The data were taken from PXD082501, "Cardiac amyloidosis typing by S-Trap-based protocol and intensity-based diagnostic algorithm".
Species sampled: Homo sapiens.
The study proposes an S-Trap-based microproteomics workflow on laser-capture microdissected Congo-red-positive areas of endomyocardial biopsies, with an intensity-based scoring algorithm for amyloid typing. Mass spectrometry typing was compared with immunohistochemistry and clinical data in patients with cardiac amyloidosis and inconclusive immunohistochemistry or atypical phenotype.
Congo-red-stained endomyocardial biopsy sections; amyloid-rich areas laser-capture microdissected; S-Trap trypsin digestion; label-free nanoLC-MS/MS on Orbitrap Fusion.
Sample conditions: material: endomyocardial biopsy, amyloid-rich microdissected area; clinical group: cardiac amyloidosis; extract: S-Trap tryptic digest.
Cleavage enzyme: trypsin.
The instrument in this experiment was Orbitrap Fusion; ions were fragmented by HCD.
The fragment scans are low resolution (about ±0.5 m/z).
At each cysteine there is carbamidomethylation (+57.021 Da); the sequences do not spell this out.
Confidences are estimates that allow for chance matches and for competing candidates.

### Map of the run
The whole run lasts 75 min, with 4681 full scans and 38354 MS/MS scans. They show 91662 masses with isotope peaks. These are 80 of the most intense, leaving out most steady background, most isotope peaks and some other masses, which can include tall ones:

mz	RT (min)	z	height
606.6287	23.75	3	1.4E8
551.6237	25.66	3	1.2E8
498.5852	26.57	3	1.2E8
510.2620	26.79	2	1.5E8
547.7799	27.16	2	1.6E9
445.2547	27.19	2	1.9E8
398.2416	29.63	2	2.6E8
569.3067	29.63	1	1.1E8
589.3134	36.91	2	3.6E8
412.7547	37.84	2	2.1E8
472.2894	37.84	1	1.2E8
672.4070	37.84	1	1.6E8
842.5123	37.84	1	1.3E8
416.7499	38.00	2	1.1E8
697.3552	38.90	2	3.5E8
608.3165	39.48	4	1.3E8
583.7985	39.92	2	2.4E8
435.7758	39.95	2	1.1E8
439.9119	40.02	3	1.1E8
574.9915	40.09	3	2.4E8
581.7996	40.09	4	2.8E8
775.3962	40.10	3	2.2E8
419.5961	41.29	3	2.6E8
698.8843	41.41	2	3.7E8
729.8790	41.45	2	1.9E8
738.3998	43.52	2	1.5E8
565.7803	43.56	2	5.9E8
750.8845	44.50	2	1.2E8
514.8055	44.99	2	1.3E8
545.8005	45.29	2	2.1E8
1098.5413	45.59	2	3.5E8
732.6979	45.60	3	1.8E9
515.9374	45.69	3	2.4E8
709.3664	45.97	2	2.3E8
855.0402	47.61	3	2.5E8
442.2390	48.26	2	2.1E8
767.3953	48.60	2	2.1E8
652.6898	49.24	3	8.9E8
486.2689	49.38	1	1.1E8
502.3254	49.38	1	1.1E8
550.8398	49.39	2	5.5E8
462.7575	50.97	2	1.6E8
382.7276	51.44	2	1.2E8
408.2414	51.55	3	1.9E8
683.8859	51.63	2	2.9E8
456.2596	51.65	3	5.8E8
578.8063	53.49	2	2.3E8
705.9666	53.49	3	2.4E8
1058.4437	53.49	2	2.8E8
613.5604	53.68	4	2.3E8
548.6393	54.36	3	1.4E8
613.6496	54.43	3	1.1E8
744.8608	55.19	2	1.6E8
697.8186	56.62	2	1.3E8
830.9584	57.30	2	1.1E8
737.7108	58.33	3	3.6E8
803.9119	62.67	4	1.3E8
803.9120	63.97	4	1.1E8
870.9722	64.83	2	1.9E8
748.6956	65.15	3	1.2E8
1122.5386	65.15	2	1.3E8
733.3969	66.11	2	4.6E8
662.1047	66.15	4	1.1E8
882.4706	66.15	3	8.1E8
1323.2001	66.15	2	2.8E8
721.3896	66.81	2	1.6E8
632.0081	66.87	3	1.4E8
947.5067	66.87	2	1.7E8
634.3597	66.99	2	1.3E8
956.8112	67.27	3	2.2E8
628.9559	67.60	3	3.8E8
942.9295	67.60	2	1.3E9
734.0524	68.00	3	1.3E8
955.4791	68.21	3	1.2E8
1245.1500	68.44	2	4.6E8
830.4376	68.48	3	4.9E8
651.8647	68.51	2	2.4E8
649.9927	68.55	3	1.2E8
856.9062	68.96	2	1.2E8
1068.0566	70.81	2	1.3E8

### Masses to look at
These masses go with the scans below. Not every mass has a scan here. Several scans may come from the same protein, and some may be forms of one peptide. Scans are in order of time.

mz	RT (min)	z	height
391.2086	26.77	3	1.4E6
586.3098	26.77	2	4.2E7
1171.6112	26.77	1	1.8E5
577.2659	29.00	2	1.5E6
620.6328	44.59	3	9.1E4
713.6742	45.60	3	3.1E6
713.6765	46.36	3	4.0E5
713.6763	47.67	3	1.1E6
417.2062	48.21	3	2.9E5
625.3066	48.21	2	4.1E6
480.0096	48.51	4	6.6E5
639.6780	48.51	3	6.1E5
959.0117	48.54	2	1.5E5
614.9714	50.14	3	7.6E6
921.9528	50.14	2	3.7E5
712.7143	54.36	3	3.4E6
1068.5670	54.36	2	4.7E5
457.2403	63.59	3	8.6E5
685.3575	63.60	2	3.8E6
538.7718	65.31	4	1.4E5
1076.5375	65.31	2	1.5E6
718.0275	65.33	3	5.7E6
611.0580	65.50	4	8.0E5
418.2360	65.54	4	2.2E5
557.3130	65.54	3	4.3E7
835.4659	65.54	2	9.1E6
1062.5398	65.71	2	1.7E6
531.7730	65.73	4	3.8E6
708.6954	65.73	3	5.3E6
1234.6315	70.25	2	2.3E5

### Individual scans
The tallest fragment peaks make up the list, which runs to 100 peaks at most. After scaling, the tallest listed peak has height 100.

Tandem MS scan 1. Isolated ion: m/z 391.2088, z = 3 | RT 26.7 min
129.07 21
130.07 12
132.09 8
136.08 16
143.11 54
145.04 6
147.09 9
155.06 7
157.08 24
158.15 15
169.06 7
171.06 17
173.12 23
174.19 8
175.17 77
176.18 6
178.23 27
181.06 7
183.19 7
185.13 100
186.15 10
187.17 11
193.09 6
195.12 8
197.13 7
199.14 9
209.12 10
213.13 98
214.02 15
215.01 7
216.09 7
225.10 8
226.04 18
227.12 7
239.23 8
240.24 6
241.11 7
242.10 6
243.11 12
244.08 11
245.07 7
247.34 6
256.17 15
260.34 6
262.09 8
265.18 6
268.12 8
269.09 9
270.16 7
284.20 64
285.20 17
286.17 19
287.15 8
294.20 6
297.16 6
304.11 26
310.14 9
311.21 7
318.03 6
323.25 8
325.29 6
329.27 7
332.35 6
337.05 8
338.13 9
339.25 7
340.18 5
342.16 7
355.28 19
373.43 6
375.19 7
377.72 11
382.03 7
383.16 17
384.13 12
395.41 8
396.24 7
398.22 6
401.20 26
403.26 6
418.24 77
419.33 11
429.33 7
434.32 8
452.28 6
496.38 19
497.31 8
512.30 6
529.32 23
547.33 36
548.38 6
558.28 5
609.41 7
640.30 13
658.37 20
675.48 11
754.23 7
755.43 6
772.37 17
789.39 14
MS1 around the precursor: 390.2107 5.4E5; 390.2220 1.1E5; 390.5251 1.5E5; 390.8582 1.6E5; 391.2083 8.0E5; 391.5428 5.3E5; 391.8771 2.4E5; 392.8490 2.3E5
Sequence: VLAVNQENER [0.99]
Assigned peaks:
- 157.08: y1-H2O
- 175.17: y1
- 185.13: a2
- 195.12: b2-H2O
- 213.13: b2
- 256.17: a3
- 284.20: b3
- 286.17: y2-H2O
- 304.11: y2
- 338.13: y5 2+
- 355.28: a4
- 377.72: b7 2+
- 401.20: y3-NH3
- 418.24: y3
- 419.33: y3 isotope
- 547.33: y4
- 548.38: y4 isotope
- 772.37: y6-NH3
- 789.39: y6

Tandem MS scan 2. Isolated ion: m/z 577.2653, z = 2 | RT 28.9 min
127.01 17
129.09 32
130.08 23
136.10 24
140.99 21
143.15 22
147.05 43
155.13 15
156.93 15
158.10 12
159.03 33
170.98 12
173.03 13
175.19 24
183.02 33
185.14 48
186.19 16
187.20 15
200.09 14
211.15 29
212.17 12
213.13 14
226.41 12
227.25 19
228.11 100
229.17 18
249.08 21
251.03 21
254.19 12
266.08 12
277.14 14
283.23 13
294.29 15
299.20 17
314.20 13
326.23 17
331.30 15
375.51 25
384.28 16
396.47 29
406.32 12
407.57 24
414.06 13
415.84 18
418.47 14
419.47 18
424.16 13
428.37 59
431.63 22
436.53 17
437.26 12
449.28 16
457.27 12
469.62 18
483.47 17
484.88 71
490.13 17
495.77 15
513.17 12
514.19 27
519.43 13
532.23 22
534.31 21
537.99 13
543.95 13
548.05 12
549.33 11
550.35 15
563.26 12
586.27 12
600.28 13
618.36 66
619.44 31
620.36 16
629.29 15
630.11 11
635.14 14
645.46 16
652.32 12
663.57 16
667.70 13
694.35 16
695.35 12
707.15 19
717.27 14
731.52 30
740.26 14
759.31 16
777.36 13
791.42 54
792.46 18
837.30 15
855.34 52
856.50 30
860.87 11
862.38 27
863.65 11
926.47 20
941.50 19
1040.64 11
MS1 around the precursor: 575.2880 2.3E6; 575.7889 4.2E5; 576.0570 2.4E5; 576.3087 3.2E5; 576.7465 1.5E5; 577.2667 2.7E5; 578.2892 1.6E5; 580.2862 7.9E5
Sequence: LNAPEN(deam)GYM(ox)K [0.99]
Assigned peaks:
- 129.09: y1-H2O
- 136.10: immonium Y
- 147.05: y1
- 200.09: a2
- 211.15: b2-NH3
- 228.11: b2
- 277.14: y2-NH3
- 299.20: b3
- 428.37: y7 2+
- 457.27: y3
- 514.19: y4
- 629.29: y5
- 740.26: y6-H2O
- 837.30: y7-H2O
- 855.34: y7
- 856.50: y7 isotope
- 926.47: y8

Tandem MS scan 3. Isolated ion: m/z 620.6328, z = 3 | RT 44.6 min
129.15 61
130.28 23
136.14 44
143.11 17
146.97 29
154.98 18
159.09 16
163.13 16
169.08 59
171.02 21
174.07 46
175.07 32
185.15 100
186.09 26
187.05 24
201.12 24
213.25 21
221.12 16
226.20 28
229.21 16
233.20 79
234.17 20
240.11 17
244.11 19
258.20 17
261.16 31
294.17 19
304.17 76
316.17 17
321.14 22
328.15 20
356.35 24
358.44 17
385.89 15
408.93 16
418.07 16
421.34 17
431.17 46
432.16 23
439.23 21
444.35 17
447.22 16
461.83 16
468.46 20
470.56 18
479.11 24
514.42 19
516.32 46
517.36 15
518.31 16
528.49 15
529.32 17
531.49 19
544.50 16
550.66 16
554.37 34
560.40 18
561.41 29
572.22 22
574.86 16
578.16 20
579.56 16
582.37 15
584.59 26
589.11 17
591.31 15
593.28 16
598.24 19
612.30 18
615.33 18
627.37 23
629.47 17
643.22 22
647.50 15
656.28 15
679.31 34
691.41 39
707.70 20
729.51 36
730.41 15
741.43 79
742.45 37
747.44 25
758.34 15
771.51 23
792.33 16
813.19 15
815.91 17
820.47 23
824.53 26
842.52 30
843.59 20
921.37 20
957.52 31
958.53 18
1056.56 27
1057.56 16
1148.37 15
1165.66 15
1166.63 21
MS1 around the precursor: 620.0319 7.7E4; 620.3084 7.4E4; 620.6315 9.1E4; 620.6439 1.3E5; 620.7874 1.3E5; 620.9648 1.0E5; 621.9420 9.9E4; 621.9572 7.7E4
Sequence: M(ox)LDAEDIVN(deam)TPKPDER [0.98]
Assigned peaks:
- 233.20: a2
- 261.16: b2
- 304.17: y2
- 447.22: b4
- 516.32: y4
- 517.36: y4 isotope
- 560.40: b10 2+
- 627.37: y5-NH3
- 691.41: b6
- 741.43: y6
- 742.45: y6 isotope
- 842.52: y7
- 957.52: y8
- 958.53: y8 isotope
- 1056.56: y9
- 1057.56: y9 isotope

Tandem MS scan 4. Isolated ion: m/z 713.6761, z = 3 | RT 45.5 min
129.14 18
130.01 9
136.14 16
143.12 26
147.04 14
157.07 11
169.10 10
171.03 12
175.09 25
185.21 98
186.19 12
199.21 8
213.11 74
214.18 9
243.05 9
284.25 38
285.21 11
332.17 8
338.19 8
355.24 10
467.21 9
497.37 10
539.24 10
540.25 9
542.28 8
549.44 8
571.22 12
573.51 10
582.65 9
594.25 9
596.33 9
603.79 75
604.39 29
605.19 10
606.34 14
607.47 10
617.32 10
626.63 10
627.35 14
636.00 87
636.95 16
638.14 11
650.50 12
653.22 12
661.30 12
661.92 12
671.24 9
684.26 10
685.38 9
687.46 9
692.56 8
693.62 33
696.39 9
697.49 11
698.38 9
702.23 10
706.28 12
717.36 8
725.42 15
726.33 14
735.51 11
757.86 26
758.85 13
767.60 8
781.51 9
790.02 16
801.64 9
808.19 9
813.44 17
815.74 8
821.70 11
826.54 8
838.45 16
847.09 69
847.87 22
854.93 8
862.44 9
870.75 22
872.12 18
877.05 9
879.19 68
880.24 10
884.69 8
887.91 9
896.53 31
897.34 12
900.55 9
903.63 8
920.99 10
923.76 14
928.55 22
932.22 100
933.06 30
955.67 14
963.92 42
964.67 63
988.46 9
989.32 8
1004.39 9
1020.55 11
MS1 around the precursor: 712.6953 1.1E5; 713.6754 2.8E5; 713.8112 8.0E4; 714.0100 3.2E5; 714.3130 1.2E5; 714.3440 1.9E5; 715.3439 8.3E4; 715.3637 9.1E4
Compared with scan 1, the neutral mass is about 967.40 Da heavier. The peaks in common include scan 1's b2, b3 and y1.
Sequence: VLAVNQEN(deam)ERLM(ox)EEYER [0.95]
Assigned peaks:
- 136.14: immonium Y
- 175.09: y1
- 185.21: a2
- 213.11: b2
- 284.25: b3
- 467.21: y3
- 497.37: b5
- 571.22: y8 2+
- 596.33: y4
- 636.00: y9 2+
- 693.62: y10 2+
- 725.42: y5
- 757.86: y11 2+
- 872.12: y6
- 879.19: y13 2+
- 928.55: y14 2+
- 963.92: y15 2+
- 1020.55: y16 2+

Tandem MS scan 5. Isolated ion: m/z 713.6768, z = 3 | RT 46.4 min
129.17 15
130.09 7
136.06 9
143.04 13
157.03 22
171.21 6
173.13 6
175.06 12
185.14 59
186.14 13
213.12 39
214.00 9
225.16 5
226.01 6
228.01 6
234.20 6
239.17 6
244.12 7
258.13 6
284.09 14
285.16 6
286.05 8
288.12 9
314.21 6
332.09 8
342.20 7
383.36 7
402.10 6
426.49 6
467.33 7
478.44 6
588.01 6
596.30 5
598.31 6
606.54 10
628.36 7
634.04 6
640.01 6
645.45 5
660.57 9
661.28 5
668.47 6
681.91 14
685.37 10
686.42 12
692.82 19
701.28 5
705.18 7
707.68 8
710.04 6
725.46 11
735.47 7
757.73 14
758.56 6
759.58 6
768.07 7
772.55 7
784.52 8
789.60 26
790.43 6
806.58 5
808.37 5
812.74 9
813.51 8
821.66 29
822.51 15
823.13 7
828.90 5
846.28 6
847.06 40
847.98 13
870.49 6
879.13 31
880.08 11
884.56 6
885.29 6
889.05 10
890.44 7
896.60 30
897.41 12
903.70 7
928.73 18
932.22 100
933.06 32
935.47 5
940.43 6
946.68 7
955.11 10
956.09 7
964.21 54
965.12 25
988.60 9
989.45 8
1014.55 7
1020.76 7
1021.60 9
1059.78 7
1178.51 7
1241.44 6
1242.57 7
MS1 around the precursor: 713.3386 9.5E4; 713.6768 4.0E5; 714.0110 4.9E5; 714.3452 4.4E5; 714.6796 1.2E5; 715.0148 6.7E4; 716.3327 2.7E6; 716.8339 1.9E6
Same precursor as scan 4. A modification may sit on another residue here, which would move the fragments between the two sites. Shared peaks include that scan's b3, y1, y4, y5, y11 2+, y13 2+, y14 2+ and y15 2+.
Sequence: VLAVN(deam)QENERLM(ox)EEYER [0.55]; VLAVNQ(deam)ENERLM(ox)EEYER [0.20]; VLAVNQEN(deam)ERLM(ox)EEYER [0.15]
The fragments leave the site open.
Assigned peaks, assuming the first:
- 136.06: immonium Y
- 157.03: y1-H2O
- 175.06: y1
- 185.14: a2
- 213.12: b2
- 284.09: b3
- 383.36: b4
- 596.30: y4
- 692.82: y10 2+
- 725.46: y5
- 757.73: y11 2+
- 772.55: b13 2+
- 821.66: y12 2+
- 879.13: y13 2+
- 928.73: y14 2+
- 955.11: y15-H2O 2+
- 964.21: y15 2+

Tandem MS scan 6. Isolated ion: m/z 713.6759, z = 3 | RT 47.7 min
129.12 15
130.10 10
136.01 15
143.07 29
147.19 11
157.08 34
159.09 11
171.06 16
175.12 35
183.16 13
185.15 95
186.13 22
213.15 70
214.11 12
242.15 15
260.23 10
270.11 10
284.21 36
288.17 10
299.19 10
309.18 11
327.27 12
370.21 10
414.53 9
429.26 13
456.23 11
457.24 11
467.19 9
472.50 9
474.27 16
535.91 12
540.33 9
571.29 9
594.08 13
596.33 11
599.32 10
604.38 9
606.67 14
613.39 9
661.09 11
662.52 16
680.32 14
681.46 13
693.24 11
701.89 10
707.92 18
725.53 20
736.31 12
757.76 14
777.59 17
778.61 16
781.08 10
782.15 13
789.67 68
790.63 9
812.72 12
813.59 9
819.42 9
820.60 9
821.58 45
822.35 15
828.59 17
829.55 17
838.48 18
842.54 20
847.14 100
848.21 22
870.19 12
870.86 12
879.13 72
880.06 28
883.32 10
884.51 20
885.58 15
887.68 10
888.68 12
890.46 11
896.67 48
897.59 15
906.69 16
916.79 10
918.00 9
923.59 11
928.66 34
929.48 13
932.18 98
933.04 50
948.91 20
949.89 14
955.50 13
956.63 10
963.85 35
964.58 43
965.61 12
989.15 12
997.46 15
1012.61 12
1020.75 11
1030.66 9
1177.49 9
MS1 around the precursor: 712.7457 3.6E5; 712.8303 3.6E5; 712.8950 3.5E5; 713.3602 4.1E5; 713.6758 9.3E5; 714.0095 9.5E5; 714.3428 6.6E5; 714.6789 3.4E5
Same precursor as scan 4, but 2 min later. Recurring here: that scan's y4, y8 2+, y10 2+, y11 2+, y13 2+, y14 2+, y15 2+ and y16 2+.
Sequence: VLAVNQEN(deam)ERLM(ox)EEYER [0.60]; VLAVN(deam)QENERLM(ox)EEYER [0.25]; VLAVNQ(deam)ENERLM(ox)EEYER [0.05]
The fragments leave the site open.
Assigned peaks, assuming the first:
- 136.01: immonium Y
- 157.08: y1-H2O
- 175.12: y1
- 185.15: a2
- 213.15: b2
- 284.21: b3
- 467.19: y3
- 571.29: y8 2+
- 596.33: y4
- 693.24: y10 2+
- 757.76: y11 2+
- 821.58: y12 2+
- 879.13: y13 2+
- 928.66: y14 2+
- 963.85: y15 2+
- 1020.75: y16 2+

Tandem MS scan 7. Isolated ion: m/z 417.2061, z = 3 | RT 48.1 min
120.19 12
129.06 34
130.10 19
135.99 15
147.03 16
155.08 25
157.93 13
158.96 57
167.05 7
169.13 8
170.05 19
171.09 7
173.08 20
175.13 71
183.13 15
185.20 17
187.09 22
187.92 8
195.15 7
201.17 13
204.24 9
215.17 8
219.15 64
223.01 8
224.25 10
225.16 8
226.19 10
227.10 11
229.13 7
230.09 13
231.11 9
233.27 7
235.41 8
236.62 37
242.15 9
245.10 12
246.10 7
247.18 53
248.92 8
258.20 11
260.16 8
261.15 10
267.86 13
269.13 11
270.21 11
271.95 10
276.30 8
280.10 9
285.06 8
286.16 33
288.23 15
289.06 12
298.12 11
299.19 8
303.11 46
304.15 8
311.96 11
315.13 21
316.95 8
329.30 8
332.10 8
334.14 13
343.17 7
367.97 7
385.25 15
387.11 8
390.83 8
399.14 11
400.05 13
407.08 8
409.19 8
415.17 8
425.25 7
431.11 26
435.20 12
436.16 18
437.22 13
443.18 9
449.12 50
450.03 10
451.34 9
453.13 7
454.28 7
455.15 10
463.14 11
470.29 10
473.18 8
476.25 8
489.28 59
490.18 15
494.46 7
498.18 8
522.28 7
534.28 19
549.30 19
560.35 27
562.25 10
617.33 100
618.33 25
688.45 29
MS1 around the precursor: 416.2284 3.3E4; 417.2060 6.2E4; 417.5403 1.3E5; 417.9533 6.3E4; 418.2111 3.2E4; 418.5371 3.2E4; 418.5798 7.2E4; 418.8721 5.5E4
Sequence: M(ox)VSDIAGAWQR [0.99]
Assigned peaks:
- 158.96: immonium W
- 175.13: y1
- 219.15: a2
- 229.13: b2-H2O
- 247.18: b2
- 286.16: y2-NH3
- 303.11: y2
- 334.14: b3
- 449.12: b4
- 450.03: b4 isotope
- 489.28: y3
- 490.18: y3 isotope
- 560.35: y4
- 562.25: b5
- 617.33: y5
- 618.33: y5 isotope
- 688.45: y6

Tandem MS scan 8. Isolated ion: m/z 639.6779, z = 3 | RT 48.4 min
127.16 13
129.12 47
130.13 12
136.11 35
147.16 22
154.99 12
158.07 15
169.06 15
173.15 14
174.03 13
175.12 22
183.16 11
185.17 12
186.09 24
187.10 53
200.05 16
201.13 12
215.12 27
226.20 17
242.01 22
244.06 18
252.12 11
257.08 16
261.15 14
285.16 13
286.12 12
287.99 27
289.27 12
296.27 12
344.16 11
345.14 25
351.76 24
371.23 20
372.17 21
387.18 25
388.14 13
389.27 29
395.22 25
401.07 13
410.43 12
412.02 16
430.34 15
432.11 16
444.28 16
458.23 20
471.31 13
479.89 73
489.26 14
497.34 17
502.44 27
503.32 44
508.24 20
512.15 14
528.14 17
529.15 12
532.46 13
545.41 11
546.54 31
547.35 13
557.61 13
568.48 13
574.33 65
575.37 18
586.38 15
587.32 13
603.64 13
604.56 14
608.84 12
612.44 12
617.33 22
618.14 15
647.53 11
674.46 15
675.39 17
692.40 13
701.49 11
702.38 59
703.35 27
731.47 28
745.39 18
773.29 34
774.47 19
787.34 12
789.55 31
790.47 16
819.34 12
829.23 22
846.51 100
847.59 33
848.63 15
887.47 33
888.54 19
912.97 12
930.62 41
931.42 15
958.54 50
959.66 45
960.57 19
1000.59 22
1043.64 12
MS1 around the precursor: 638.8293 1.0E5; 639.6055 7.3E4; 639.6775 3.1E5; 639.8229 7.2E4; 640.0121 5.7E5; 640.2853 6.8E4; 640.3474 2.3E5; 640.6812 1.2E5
Sequence: RQFAAQANAIGPW(kyn)IQNK [0.85]
Assigned peaks:
- 129.12: a1 or y1-H2O
- 147.16: y1
- 261.15: y2
- 285.16: b2
- 351.76: b6 2+
- 371.23: y3-H2O
- 389.27: y3
- 444.28: b8 2+
- 479.89: b9 2+
- 502.44: y4
- 503.32: b4
- 574.33: b5
- 575.37: b5 isotope
- 674.46: y5-H2O or a6
- 675.39: y5-NH3
- 692.40: y5
- 702.38: b6
- 703.35: b6 isotope
- 789.55: y6
- 790.47: y6 isotope
- 829.23: b15 2+
- 846.51: y7
- 847.59: y7 isotope
- 887.47: b8
- 888.54: b8 isotope
- 958.54: b9

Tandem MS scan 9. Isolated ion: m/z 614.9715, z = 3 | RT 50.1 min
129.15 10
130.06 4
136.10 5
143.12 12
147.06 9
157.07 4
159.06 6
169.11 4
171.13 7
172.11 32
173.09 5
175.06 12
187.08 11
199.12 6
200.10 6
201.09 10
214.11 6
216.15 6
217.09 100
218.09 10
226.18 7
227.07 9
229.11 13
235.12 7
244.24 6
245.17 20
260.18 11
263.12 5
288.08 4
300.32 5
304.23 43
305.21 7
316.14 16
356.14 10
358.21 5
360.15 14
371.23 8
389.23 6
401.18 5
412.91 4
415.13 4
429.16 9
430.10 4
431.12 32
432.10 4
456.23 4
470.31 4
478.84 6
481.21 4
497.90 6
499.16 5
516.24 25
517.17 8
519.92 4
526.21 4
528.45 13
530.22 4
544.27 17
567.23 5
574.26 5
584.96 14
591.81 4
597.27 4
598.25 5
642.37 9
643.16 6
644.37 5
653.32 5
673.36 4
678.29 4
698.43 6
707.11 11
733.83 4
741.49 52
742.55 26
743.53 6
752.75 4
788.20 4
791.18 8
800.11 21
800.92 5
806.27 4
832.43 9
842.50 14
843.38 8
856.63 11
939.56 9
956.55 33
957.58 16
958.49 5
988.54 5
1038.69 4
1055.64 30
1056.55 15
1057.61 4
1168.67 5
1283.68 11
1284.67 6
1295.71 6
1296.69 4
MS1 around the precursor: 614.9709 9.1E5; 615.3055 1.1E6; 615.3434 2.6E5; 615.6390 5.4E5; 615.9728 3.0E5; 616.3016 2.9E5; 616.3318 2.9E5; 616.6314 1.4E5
Compared with scan 3, the neutral mass is about 16.98 Da lighter. The peaks in common include that scan's y2, y4, y6 and y7.
Sequence: MLDAEDIVNTPKPDER [0.99]
Assigned peaks:
- 175.06: y1
- 217.09: a2
- 245.17: b2
- 304.23: y2
- 360.15: b3
- 371.23: y6 2+
- 401.18: y3-H2O
- 431.12: b4
- 432.10: b4 isotope
- 478.84: y8 2+
- 516.24: y4
- 517.17: y4 isotope
- 528.45: y9 2+
- 584.96: y10 2+
- 642.37: y11 2+
- 707.11: y12 2+
- 741.49: y6
- 800.11: y14 2+
- 842.50: y7
- 843.38: y7 isotope
- 856.63: y15 2+
- 956.55: y8
- 957.58: y8 isotope
- 1055.64: y9
- 1056.55: y9 isotope
- 1168.67: y10
- 1283.68: y11
- 1284.67: y11 isotope

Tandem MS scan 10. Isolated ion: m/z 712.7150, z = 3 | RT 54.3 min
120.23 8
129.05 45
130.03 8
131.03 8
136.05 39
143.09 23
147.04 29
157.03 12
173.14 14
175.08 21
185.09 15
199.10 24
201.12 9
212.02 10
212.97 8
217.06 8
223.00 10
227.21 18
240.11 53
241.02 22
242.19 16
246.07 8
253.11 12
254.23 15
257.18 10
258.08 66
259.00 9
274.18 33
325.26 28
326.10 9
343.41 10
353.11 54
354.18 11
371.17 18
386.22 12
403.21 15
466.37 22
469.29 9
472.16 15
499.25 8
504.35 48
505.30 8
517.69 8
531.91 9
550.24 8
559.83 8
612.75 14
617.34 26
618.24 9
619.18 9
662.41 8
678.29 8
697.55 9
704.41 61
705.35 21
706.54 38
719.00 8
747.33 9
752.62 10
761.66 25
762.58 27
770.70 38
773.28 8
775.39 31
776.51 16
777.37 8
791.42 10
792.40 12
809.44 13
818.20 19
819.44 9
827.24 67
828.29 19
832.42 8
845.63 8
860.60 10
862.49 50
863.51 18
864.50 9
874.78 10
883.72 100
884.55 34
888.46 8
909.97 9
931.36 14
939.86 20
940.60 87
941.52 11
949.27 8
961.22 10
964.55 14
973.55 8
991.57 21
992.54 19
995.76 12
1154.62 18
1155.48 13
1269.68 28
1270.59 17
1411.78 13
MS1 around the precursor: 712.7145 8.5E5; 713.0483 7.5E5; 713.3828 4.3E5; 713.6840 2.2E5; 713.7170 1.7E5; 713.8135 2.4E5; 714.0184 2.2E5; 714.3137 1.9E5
Sequence: EQILLQK(me)DYESASLTEVR [0.85]; EQILLQKD(me)YESASLTEVR [0.05]
The fragments leave the site open.
Assigned peaks, assuming the first:
- 136.05: immonium Y
- 175.08: y1
- 240.11: b2-H2O
- 257.18: y2-NH3
- 258.08: b2
- 274.18: y2
- 353.11: b3-H2O or y6 2+
- 371.17: b3
- 386.22: y3-NH3
- 403.21: y3
- 504.35: y4
- 505.30: y4 isotope
- 617.34: y5
- 618.24: y5 isotope
- 704.41: y6
- 705.35: y6 isotope
- 706.54: y12 2+
- 770.70: y13 2+
- 775.39: y7
- 776.51: y7 isotope
- 827.24: y14 2+
- 862.49: y8
- 863.51: y8 isotope
- 883.72: y15 2+
- 964.55: b8-H2O
- 991.57: y9
- 1154.62: y10
- 1155.48: y10 isotope
- 1269.68: y11
- 1270.59: y11 isotope
- 1411.78: y12

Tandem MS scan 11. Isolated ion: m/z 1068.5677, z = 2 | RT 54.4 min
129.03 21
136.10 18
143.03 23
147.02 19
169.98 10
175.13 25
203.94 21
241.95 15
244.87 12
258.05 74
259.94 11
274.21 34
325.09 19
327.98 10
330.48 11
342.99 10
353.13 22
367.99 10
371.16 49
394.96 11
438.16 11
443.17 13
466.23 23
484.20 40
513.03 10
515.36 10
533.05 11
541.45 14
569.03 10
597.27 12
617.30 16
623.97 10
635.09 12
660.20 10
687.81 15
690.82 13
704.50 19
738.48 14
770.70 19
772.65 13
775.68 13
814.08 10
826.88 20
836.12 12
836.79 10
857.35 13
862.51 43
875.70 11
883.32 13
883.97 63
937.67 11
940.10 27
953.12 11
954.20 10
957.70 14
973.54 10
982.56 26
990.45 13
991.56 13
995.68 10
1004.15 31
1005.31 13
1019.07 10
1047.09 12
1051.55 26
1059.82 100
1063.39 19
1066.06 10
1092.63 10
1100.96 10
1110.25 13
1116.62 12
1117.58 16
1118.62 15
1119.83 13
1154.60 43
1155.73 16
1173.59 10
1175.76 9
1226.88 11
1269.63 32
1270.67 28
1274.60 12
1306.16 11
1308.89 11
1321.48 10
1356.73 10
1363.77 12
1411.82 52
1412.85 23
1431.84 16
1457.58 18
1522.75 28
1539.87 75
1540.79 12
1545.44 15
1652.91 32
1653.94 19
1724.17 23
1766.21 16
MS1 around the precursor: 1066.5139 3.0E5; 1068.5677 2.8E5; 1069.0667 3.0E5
The same neutral mass as scan 10, at another charge and at about the same time. Shared peaks include scan 10's y5, y6, y8, y9, y10, y11, y12 and y15 2+.
Sequence: EQILLQK(me)DYESASLTEVR [0.90]
Assigned peaks:
- 136.10: immonium Y
- 175.13: y1
- 258.05: b2
- 274.21: y2
- 353.13: b3-H2O
- 371.16: b3
- 466.23: b4-H2O
- 484.20: b4
- 597.27: b5
- 617.30: y5
- 704.50: y6
- 862.51: y8
- 883.97: y15 2+
- 940.10: y16 2+
- 973.54: y9-H2O
- 982.56: b8
- 991.56: y9
- 1004.15: y17 2+
- 1059.82: parent-H2O 2+
- 1154.60: y10
- 1155.73: y10 isotope
- 1269.63: y11
- 1270.67: y11 isotope
- 1274.60: b10
- 1411.82: y12
- 1412.85: y12 isotope
- 1522.75: y13-NH3
- 1539.87: y13
- 1540.79: y13 isotope
- 1652.91: y14
- 1653.94: y14 isotope

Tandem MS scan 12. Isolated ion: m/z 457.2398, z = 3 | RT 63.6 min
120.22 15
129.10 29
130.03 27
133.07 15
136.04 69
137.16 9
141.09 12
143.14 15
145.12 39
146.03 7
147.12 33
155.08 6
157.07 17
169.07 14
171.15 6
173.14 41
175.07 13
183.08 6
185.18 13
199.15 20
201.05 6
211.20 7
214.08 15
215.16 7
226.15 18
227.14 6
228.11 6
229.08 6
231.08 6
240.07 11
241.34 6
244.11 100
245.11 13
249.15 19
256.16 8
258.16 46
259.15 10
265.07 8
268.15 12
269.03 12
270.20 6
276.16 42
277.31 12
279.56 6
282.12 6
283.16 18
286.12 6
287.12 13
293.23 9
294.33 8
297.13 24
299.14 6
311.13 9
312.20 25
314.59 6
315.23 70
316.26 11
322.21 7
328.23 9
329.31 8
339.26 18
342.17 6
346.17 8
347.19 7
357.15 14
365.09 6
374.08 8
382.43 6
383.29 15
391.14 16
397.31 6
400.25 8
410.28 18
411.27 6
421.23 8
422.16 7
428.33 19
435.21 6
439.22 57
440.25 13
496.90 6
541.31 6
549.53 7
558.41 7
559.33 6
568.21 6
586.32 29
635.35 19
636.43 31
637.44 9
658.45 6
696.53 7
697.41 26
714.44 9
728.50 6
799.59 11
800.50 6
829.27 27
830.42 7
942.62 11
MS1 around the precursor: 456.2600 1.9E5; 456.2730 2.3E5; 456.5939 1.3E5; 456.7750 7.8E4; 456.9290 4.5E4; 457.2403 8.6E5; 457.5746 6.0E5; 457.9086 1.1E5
Sequence: TAAALLDQFYEK [0.99]
Assigned peaks:
- 120.22: immonium F
- 129.10: y1-H2O
- 136.04: immonium Y
- 145.12: a2
- 147.12: y1
- 155.08: b2-H2O
- 173.14: b2
- 226.15: b3-H2O
- 244.11: b3
- 258.16: y2-H2O
- 276.16: y2
- 297.13: b4-H2O
- 315.23: b4
- 400.25: a5
- 410.28: b5-H2O
- 411.27: b5-H2O isotope
- 421.23: y3-H2O
- 428.33: b5
- 439.22: y3
- 440.25: y3 isotope
- 541.31: b6
- 586.32: y4
- 714.44: y5

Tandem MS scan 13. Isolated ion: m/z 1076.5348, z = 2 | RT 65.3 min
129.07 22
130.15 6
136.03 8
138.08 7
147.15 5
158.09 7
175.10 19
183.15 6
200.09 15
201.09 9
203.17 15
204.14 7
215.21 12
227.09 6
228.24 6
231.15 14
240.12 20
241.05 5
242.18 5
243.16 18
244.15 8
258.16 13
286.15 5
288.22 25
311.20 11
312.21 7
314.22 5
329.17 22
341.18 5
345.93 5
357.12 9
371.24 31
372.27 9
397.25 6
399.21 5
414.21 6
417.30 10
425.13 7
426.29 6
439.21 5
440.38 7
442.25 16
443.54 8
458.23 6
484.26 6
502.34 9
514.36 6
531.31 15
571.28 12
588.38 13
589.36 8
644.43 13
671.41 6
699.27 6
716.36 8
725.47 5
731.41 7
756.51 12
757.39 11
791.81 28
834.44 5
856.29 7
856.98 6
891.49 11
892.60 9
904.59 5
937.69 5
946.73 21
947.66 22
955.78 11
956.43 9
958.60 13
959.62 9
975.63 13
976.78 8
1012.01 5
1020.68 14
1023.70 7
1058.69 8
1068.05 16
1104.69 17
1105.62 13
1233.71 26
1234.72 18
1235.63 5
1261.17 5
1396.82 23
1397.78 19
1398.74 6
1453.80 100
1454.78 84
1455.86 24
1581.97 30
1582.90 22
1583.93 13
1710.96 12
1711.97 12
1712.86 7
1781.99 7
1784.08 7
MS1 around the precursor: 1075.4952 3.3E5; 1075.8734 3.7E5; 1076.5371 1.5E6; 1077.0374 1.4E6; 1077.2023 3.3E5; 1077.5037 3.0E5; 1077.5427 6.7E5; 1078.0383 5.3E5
Sequence: LEQAEKGYEEW(diox)LLNEIR [0.90]
Assigned peaks:
- 136.03: immonium Y
- 158.09: y1-NH3
- 175.10: y1
- 215.21: a2
- 243.16: b2
- 288.22: y2
- 371.24: b3
- 372.27: b3 isotope
- 399.21: y3-H2O
- 414.21: a4
- 417.30: y3
- 425.13: b4-NH3
- 442.25: b4
- 514.36: y4-NH3
- 531.31: y4
- 571.28: b5
- 644.43: y5
- 671.41: a6
- 756.51: b7
- 791.81: y12 2+
- 891.49: y14 2+ or a8
- 946.73: y15-H2O 2+
- 955.78: y15 2+
- 958.60: y7-NH3
- 959.62: y7-NH3 isotope
- 975.63: y7
- 976.78: y7 isotope
- 1104.69: y8
- 1105.62: y8 isotope
- 1233.71: y9
- 1234.72: y9 isotope
- 1396.82: y10
- 1397.78: y10 isotope
- 1453.80: y11
- 1454.78: y11 isotope
- 1581.97: y12
- 1582.90: y12 isotope
- 1710.96: y13
- 1711.97: y13 isotope
- 1781.99: y14

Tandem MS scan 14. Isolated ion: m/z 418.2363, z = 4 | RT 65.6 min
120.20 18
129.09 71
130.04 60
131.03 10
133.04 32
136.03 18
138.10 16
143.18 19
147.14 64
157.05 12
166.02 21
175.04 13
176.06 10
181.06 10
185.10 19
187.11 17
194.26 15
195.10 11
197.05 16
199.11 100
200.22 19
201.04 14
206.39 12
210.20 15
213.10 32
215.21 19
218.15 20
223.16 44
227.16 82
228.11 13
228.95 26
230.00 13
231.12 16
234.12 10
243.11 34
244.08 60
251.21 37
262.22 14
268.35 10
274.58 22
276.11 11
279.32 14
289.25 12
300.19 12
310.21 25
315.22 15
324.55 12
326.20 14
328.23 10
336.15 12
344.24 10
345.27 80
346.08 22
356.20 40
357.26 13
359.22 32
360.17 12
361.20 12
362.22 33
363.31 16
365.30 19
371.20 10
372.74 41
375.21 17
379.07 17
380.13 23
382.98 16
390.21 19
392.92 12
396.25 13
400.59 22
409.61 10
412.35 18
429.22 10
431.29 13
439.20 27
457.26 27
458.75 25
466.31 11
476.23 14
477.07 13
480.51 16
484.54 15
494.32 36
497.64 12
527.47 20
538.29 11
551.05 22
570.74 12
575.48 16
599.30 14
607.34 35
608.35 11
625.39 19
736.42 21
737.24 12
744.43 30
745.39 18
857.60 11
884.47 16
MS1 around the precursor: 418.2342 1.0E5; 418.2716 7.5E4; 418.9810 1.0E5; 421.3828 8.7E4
Sequence: LLETIDQLHLEFAK [0.99]
Assigned peaks:
- 129.09: y1-H2O
- 147.14: y1
- 199.11: a2
- 218.15: y2
- 227.16: b2
- 328.23: a3
- 356.20: b3
- 357.26: b3 isotope
- 365.30: y3
- 372.74: y6 2+
- 429.22: y7 2+ or a4
- 457.26: b4
- 494.32: y4
- 551.05: y9 2+
- 607.34: y5
- 608.35: y5 isotope
- 744.43: y6
- 745.39: y6 isotope

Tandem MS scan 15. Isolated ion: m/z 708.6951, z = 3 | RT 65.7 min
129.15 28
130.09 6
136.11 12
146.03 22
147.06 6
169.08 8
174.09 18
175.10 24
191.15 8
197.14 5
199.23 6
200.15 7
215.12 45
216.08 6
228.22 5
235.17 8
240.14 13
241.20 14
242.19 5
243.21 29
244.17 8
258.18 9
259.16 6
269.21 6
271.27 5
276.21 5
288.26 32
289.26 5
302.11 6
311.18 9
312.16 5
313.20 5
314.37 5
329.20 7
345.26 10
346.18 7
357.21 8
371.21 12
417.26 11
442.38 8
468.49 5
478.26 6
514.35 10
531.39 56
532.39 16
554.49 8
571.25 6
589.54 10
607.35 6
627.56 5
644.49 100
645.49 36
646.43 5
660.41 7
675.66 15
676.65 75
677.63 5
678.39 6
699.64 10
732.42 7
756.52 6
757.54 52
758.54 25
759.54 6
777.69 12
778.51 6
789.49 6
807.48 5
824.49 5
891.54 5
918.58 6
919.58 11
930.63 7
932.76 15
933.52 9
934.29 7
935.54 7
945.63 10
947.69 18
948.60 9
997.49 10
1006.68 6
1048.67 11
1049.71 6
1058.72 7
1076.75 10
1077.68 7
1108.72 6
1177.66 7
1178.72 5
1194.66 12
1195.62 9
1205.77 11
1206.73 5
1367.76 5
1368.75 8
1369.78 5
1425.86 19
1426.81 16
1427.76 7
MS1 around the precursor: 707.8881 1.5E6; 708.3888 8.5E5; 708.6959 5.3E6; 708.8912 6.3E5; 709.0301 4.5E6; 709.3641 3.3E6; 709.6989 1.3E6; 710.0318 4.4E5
Relative to scan 13, this peptide measures about 27.99 Da lighter. The peaks in common include that scan's b4, b5, b7, y1, y2, y3, y4 and y5. Shifted by that mass: scan 13's y7 to 947.69, y8 to 1076.75, y9 to 1205.77, y10 to 1368.75, y11 to 1425.86.
Sequence: LEQAEKGYEEW(kyn)LLNEIR [0.90]
Assigned peaks:
- 136.11: immonium Y
- 175.10: y1
- 215.12: a2
- 243.21: b2
- 271.27: y2-NH3
- 288.26: y2
- 371.21: b3
- 417.26: y3
- 442.38: b4
- 514.35: y4-NH3
- 531.39: y4
- 532.39: y4 isotope
- 571.25: b5
- 589.54: b10 2+
- 644.49: y5
- 645.49: y5 isotope
- 756.52: b7
- 757.54: y6
- 758.54: y6 isotope
- 777.69: y12 2+
- 930.63: y7-NH3
- 932.76: y15-H2O 2+
- 947.69: y7
- 948.60: y7 isotope
- 1048.67: b9
- 1049.71: b9 isotope
- 1076.75: y8
- 1077.68: y8 isotope
- 1177.66: b10
- 1178.72: b10 isotope
- 1205.77: y9
- 1206.73: y9 isotope
- 1367.76: b11
- 1368.75: y10
- 1369.78: y10 isotope
- 1425.86: y11
- 1426.81: y11 isotope

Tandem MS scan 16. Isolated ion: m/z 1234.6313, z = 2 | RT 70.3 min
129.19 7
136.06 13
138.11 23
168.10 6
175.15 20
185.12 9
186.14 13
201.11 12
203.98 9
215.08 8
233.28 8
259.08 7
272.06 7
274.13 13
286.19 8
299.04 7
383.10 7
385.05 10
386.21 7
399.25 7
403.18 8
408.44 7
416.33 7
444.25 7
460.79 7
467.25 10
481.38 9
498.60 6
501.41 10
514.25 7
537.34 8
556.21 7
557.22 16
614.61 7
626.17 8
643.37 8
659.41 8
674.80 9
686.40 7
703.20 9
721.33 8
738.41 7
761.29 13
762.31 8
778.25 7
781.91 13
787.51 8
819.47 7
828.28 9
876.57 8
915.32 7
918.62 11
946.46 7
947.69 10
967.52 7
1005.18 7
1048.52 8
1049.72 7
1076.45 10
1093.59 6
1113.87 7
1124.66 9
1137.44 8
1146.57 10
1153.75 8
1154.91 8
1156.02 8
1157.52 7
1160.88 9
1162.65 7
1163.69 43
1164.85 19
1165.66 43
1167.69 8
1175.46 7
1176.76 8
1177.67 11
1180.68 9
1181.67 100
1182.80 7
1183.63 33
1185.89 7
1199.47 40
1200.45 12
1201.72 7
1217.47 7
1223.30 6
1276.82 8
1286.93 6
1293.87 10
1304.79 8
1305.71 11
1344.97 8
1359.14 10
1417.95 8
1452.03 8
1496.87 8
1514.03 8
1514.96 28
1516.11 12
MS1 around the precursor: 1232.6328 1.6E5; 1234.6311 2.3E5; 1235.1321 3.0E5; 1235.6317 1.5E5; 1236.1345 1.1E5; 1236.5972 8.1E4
Sequence: GLDLNGGPDDPLQQTGQ(deam)LFGGLVR [0.45]; GLDLN(deam)GGPDDPLQQTGQLFGGLVR [0.20]; GLDLNGGPDDPLQ(deam)QTGQLFGGLVR [0.15]; GLDLNGGPDDPLQQ(deam)TGQLFGGLVR [0.05]
The fragments leave the site open.
Assigned peaks, assuming the first:
- 175.15: y1
- 274.13: y2
- 286.19: b3
- 399.25: b4
- 444.25: y4
- 501.41: y5
- 761.29: y7
- 762.31: y7 isotope
- 947.69: y9
- 1048.52: y10
- 1049.72: y10 isotope
- 1146.57: b12-H2O
- 1176.76: y11
- 1304.79: y12
- 1417.95: y13
- 1496.87: y14-H2O
- 1514.96: y14
- 1516.11: y14 isotope

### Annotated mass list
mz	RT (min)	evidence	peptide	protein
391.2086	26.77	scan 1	VLAVNQENER	ACTN2
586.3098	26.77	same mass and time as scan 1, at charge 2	VLAVNQENER	ACTN2
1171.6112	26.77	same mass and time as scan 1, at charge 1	VLAVNQENER	ACTN2
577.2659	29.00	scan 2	LNAPEN(deam)GYM(ox)K	SRPX
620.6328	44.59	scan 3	M(ox)LDAEDIVN(deam)TPKPDER	ACTN2
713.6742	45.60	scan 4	VLAVNQEN(deam)ERLM(ox)EEYER	ACTN2
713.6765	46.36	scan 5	VLAVN(deam)QENERLM(ox)EEYER (site uncertain)	ACTN2
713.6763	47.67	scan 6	VLAVNQEN(deam)ERLM(ox)EEYER (site uncertain)	ACTN2
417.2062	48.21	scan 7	M(ox)VSDIAGAWQR	ACTN2
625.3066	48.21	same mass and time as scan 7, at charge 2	M(ox)VSDIAGAWQR	ACTN2
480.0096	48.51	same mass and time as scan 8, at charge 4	RQFAAQANAIGPW(kyn)IQNK	ACTN2
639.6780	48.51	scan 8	RQFAAQANAIGPW(kyn)IQNK	ACTN2
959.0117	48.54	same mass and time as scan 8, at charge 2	RQFAAQANAIGPW(kyn)IQNK	ACTN2
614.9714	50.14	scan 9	MLDAEDIVNTPKPDER	ACTN2
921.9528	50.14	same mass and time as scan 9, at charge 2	MLDAEDIVNTPKPDER	ACTN2
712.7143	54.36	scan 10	EQILLQK(me)DYESASLTEVR (site uncertain)	ACTN2
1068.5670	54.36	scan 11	EQILLQK(me)DYESASLTEVR	ACTN2
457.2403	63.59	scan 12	TAAALLDQFYEK	SRPX
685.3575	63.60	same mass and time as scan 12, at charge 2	TAAALLDQFYEK	SRPX
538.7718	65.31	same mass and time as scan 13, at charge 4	LEQAEKGYEEW(diox)LLNEIR	ACTN2 (or a close relative)
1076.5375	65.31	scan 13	LEQAEKGYEEW(diox)LLNEIR	ACTN2 (or a close relative)
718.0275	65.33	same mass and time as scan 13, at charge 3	LEQAEKGYEEW(diox)LLNEIR	ACTN2 (or a close relative)
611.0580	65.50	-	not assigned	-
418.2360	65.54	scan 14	LLETIDQLHLEFAK	ACTN2
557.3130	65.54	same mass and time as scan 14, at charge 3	LLETIDQLHLEFAK	ACTN2
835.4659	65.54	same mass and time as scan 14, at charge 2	LLETIDQLHLEFAK	ACTN2
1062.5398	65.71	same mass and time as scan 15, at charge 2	LEQAEKGYEEW(kyn)LLNEIR	ACTN2 (or a close relative)
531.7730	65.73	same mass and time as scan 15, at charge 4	LEQAEKGYEEW(kyn)LLNEIR	ACTN2 (or a close relative)
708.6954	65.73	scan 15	LEQAEKGYEEW(kyn)LLNEIR	ACTN2 (or a close relative)
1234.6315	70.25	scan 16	GLDLNGGPDDPLQQTGQ(deam)LFGGLVR (site uncertain)	SLC4A1

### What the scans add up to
- Scans 1, 3, 4, 5, 6, 7, 8, 9, 10, 11, 13, 14 and 15: 8 peptides of Alpha-actinin-2 (ACTN2, P35609). These scans cover residues 228-243, 272-288, 367-394, 421-438, 510-523 and 640-656 of its 894 residues. 1 of the peptides could also come from a close relative.
- Scans 2 and 12: 2 peptides of Sushi repeat-containing protein SRPX (SRPX, P78539). These scans cover residues 265-274 and 328-339 of its 464 residues.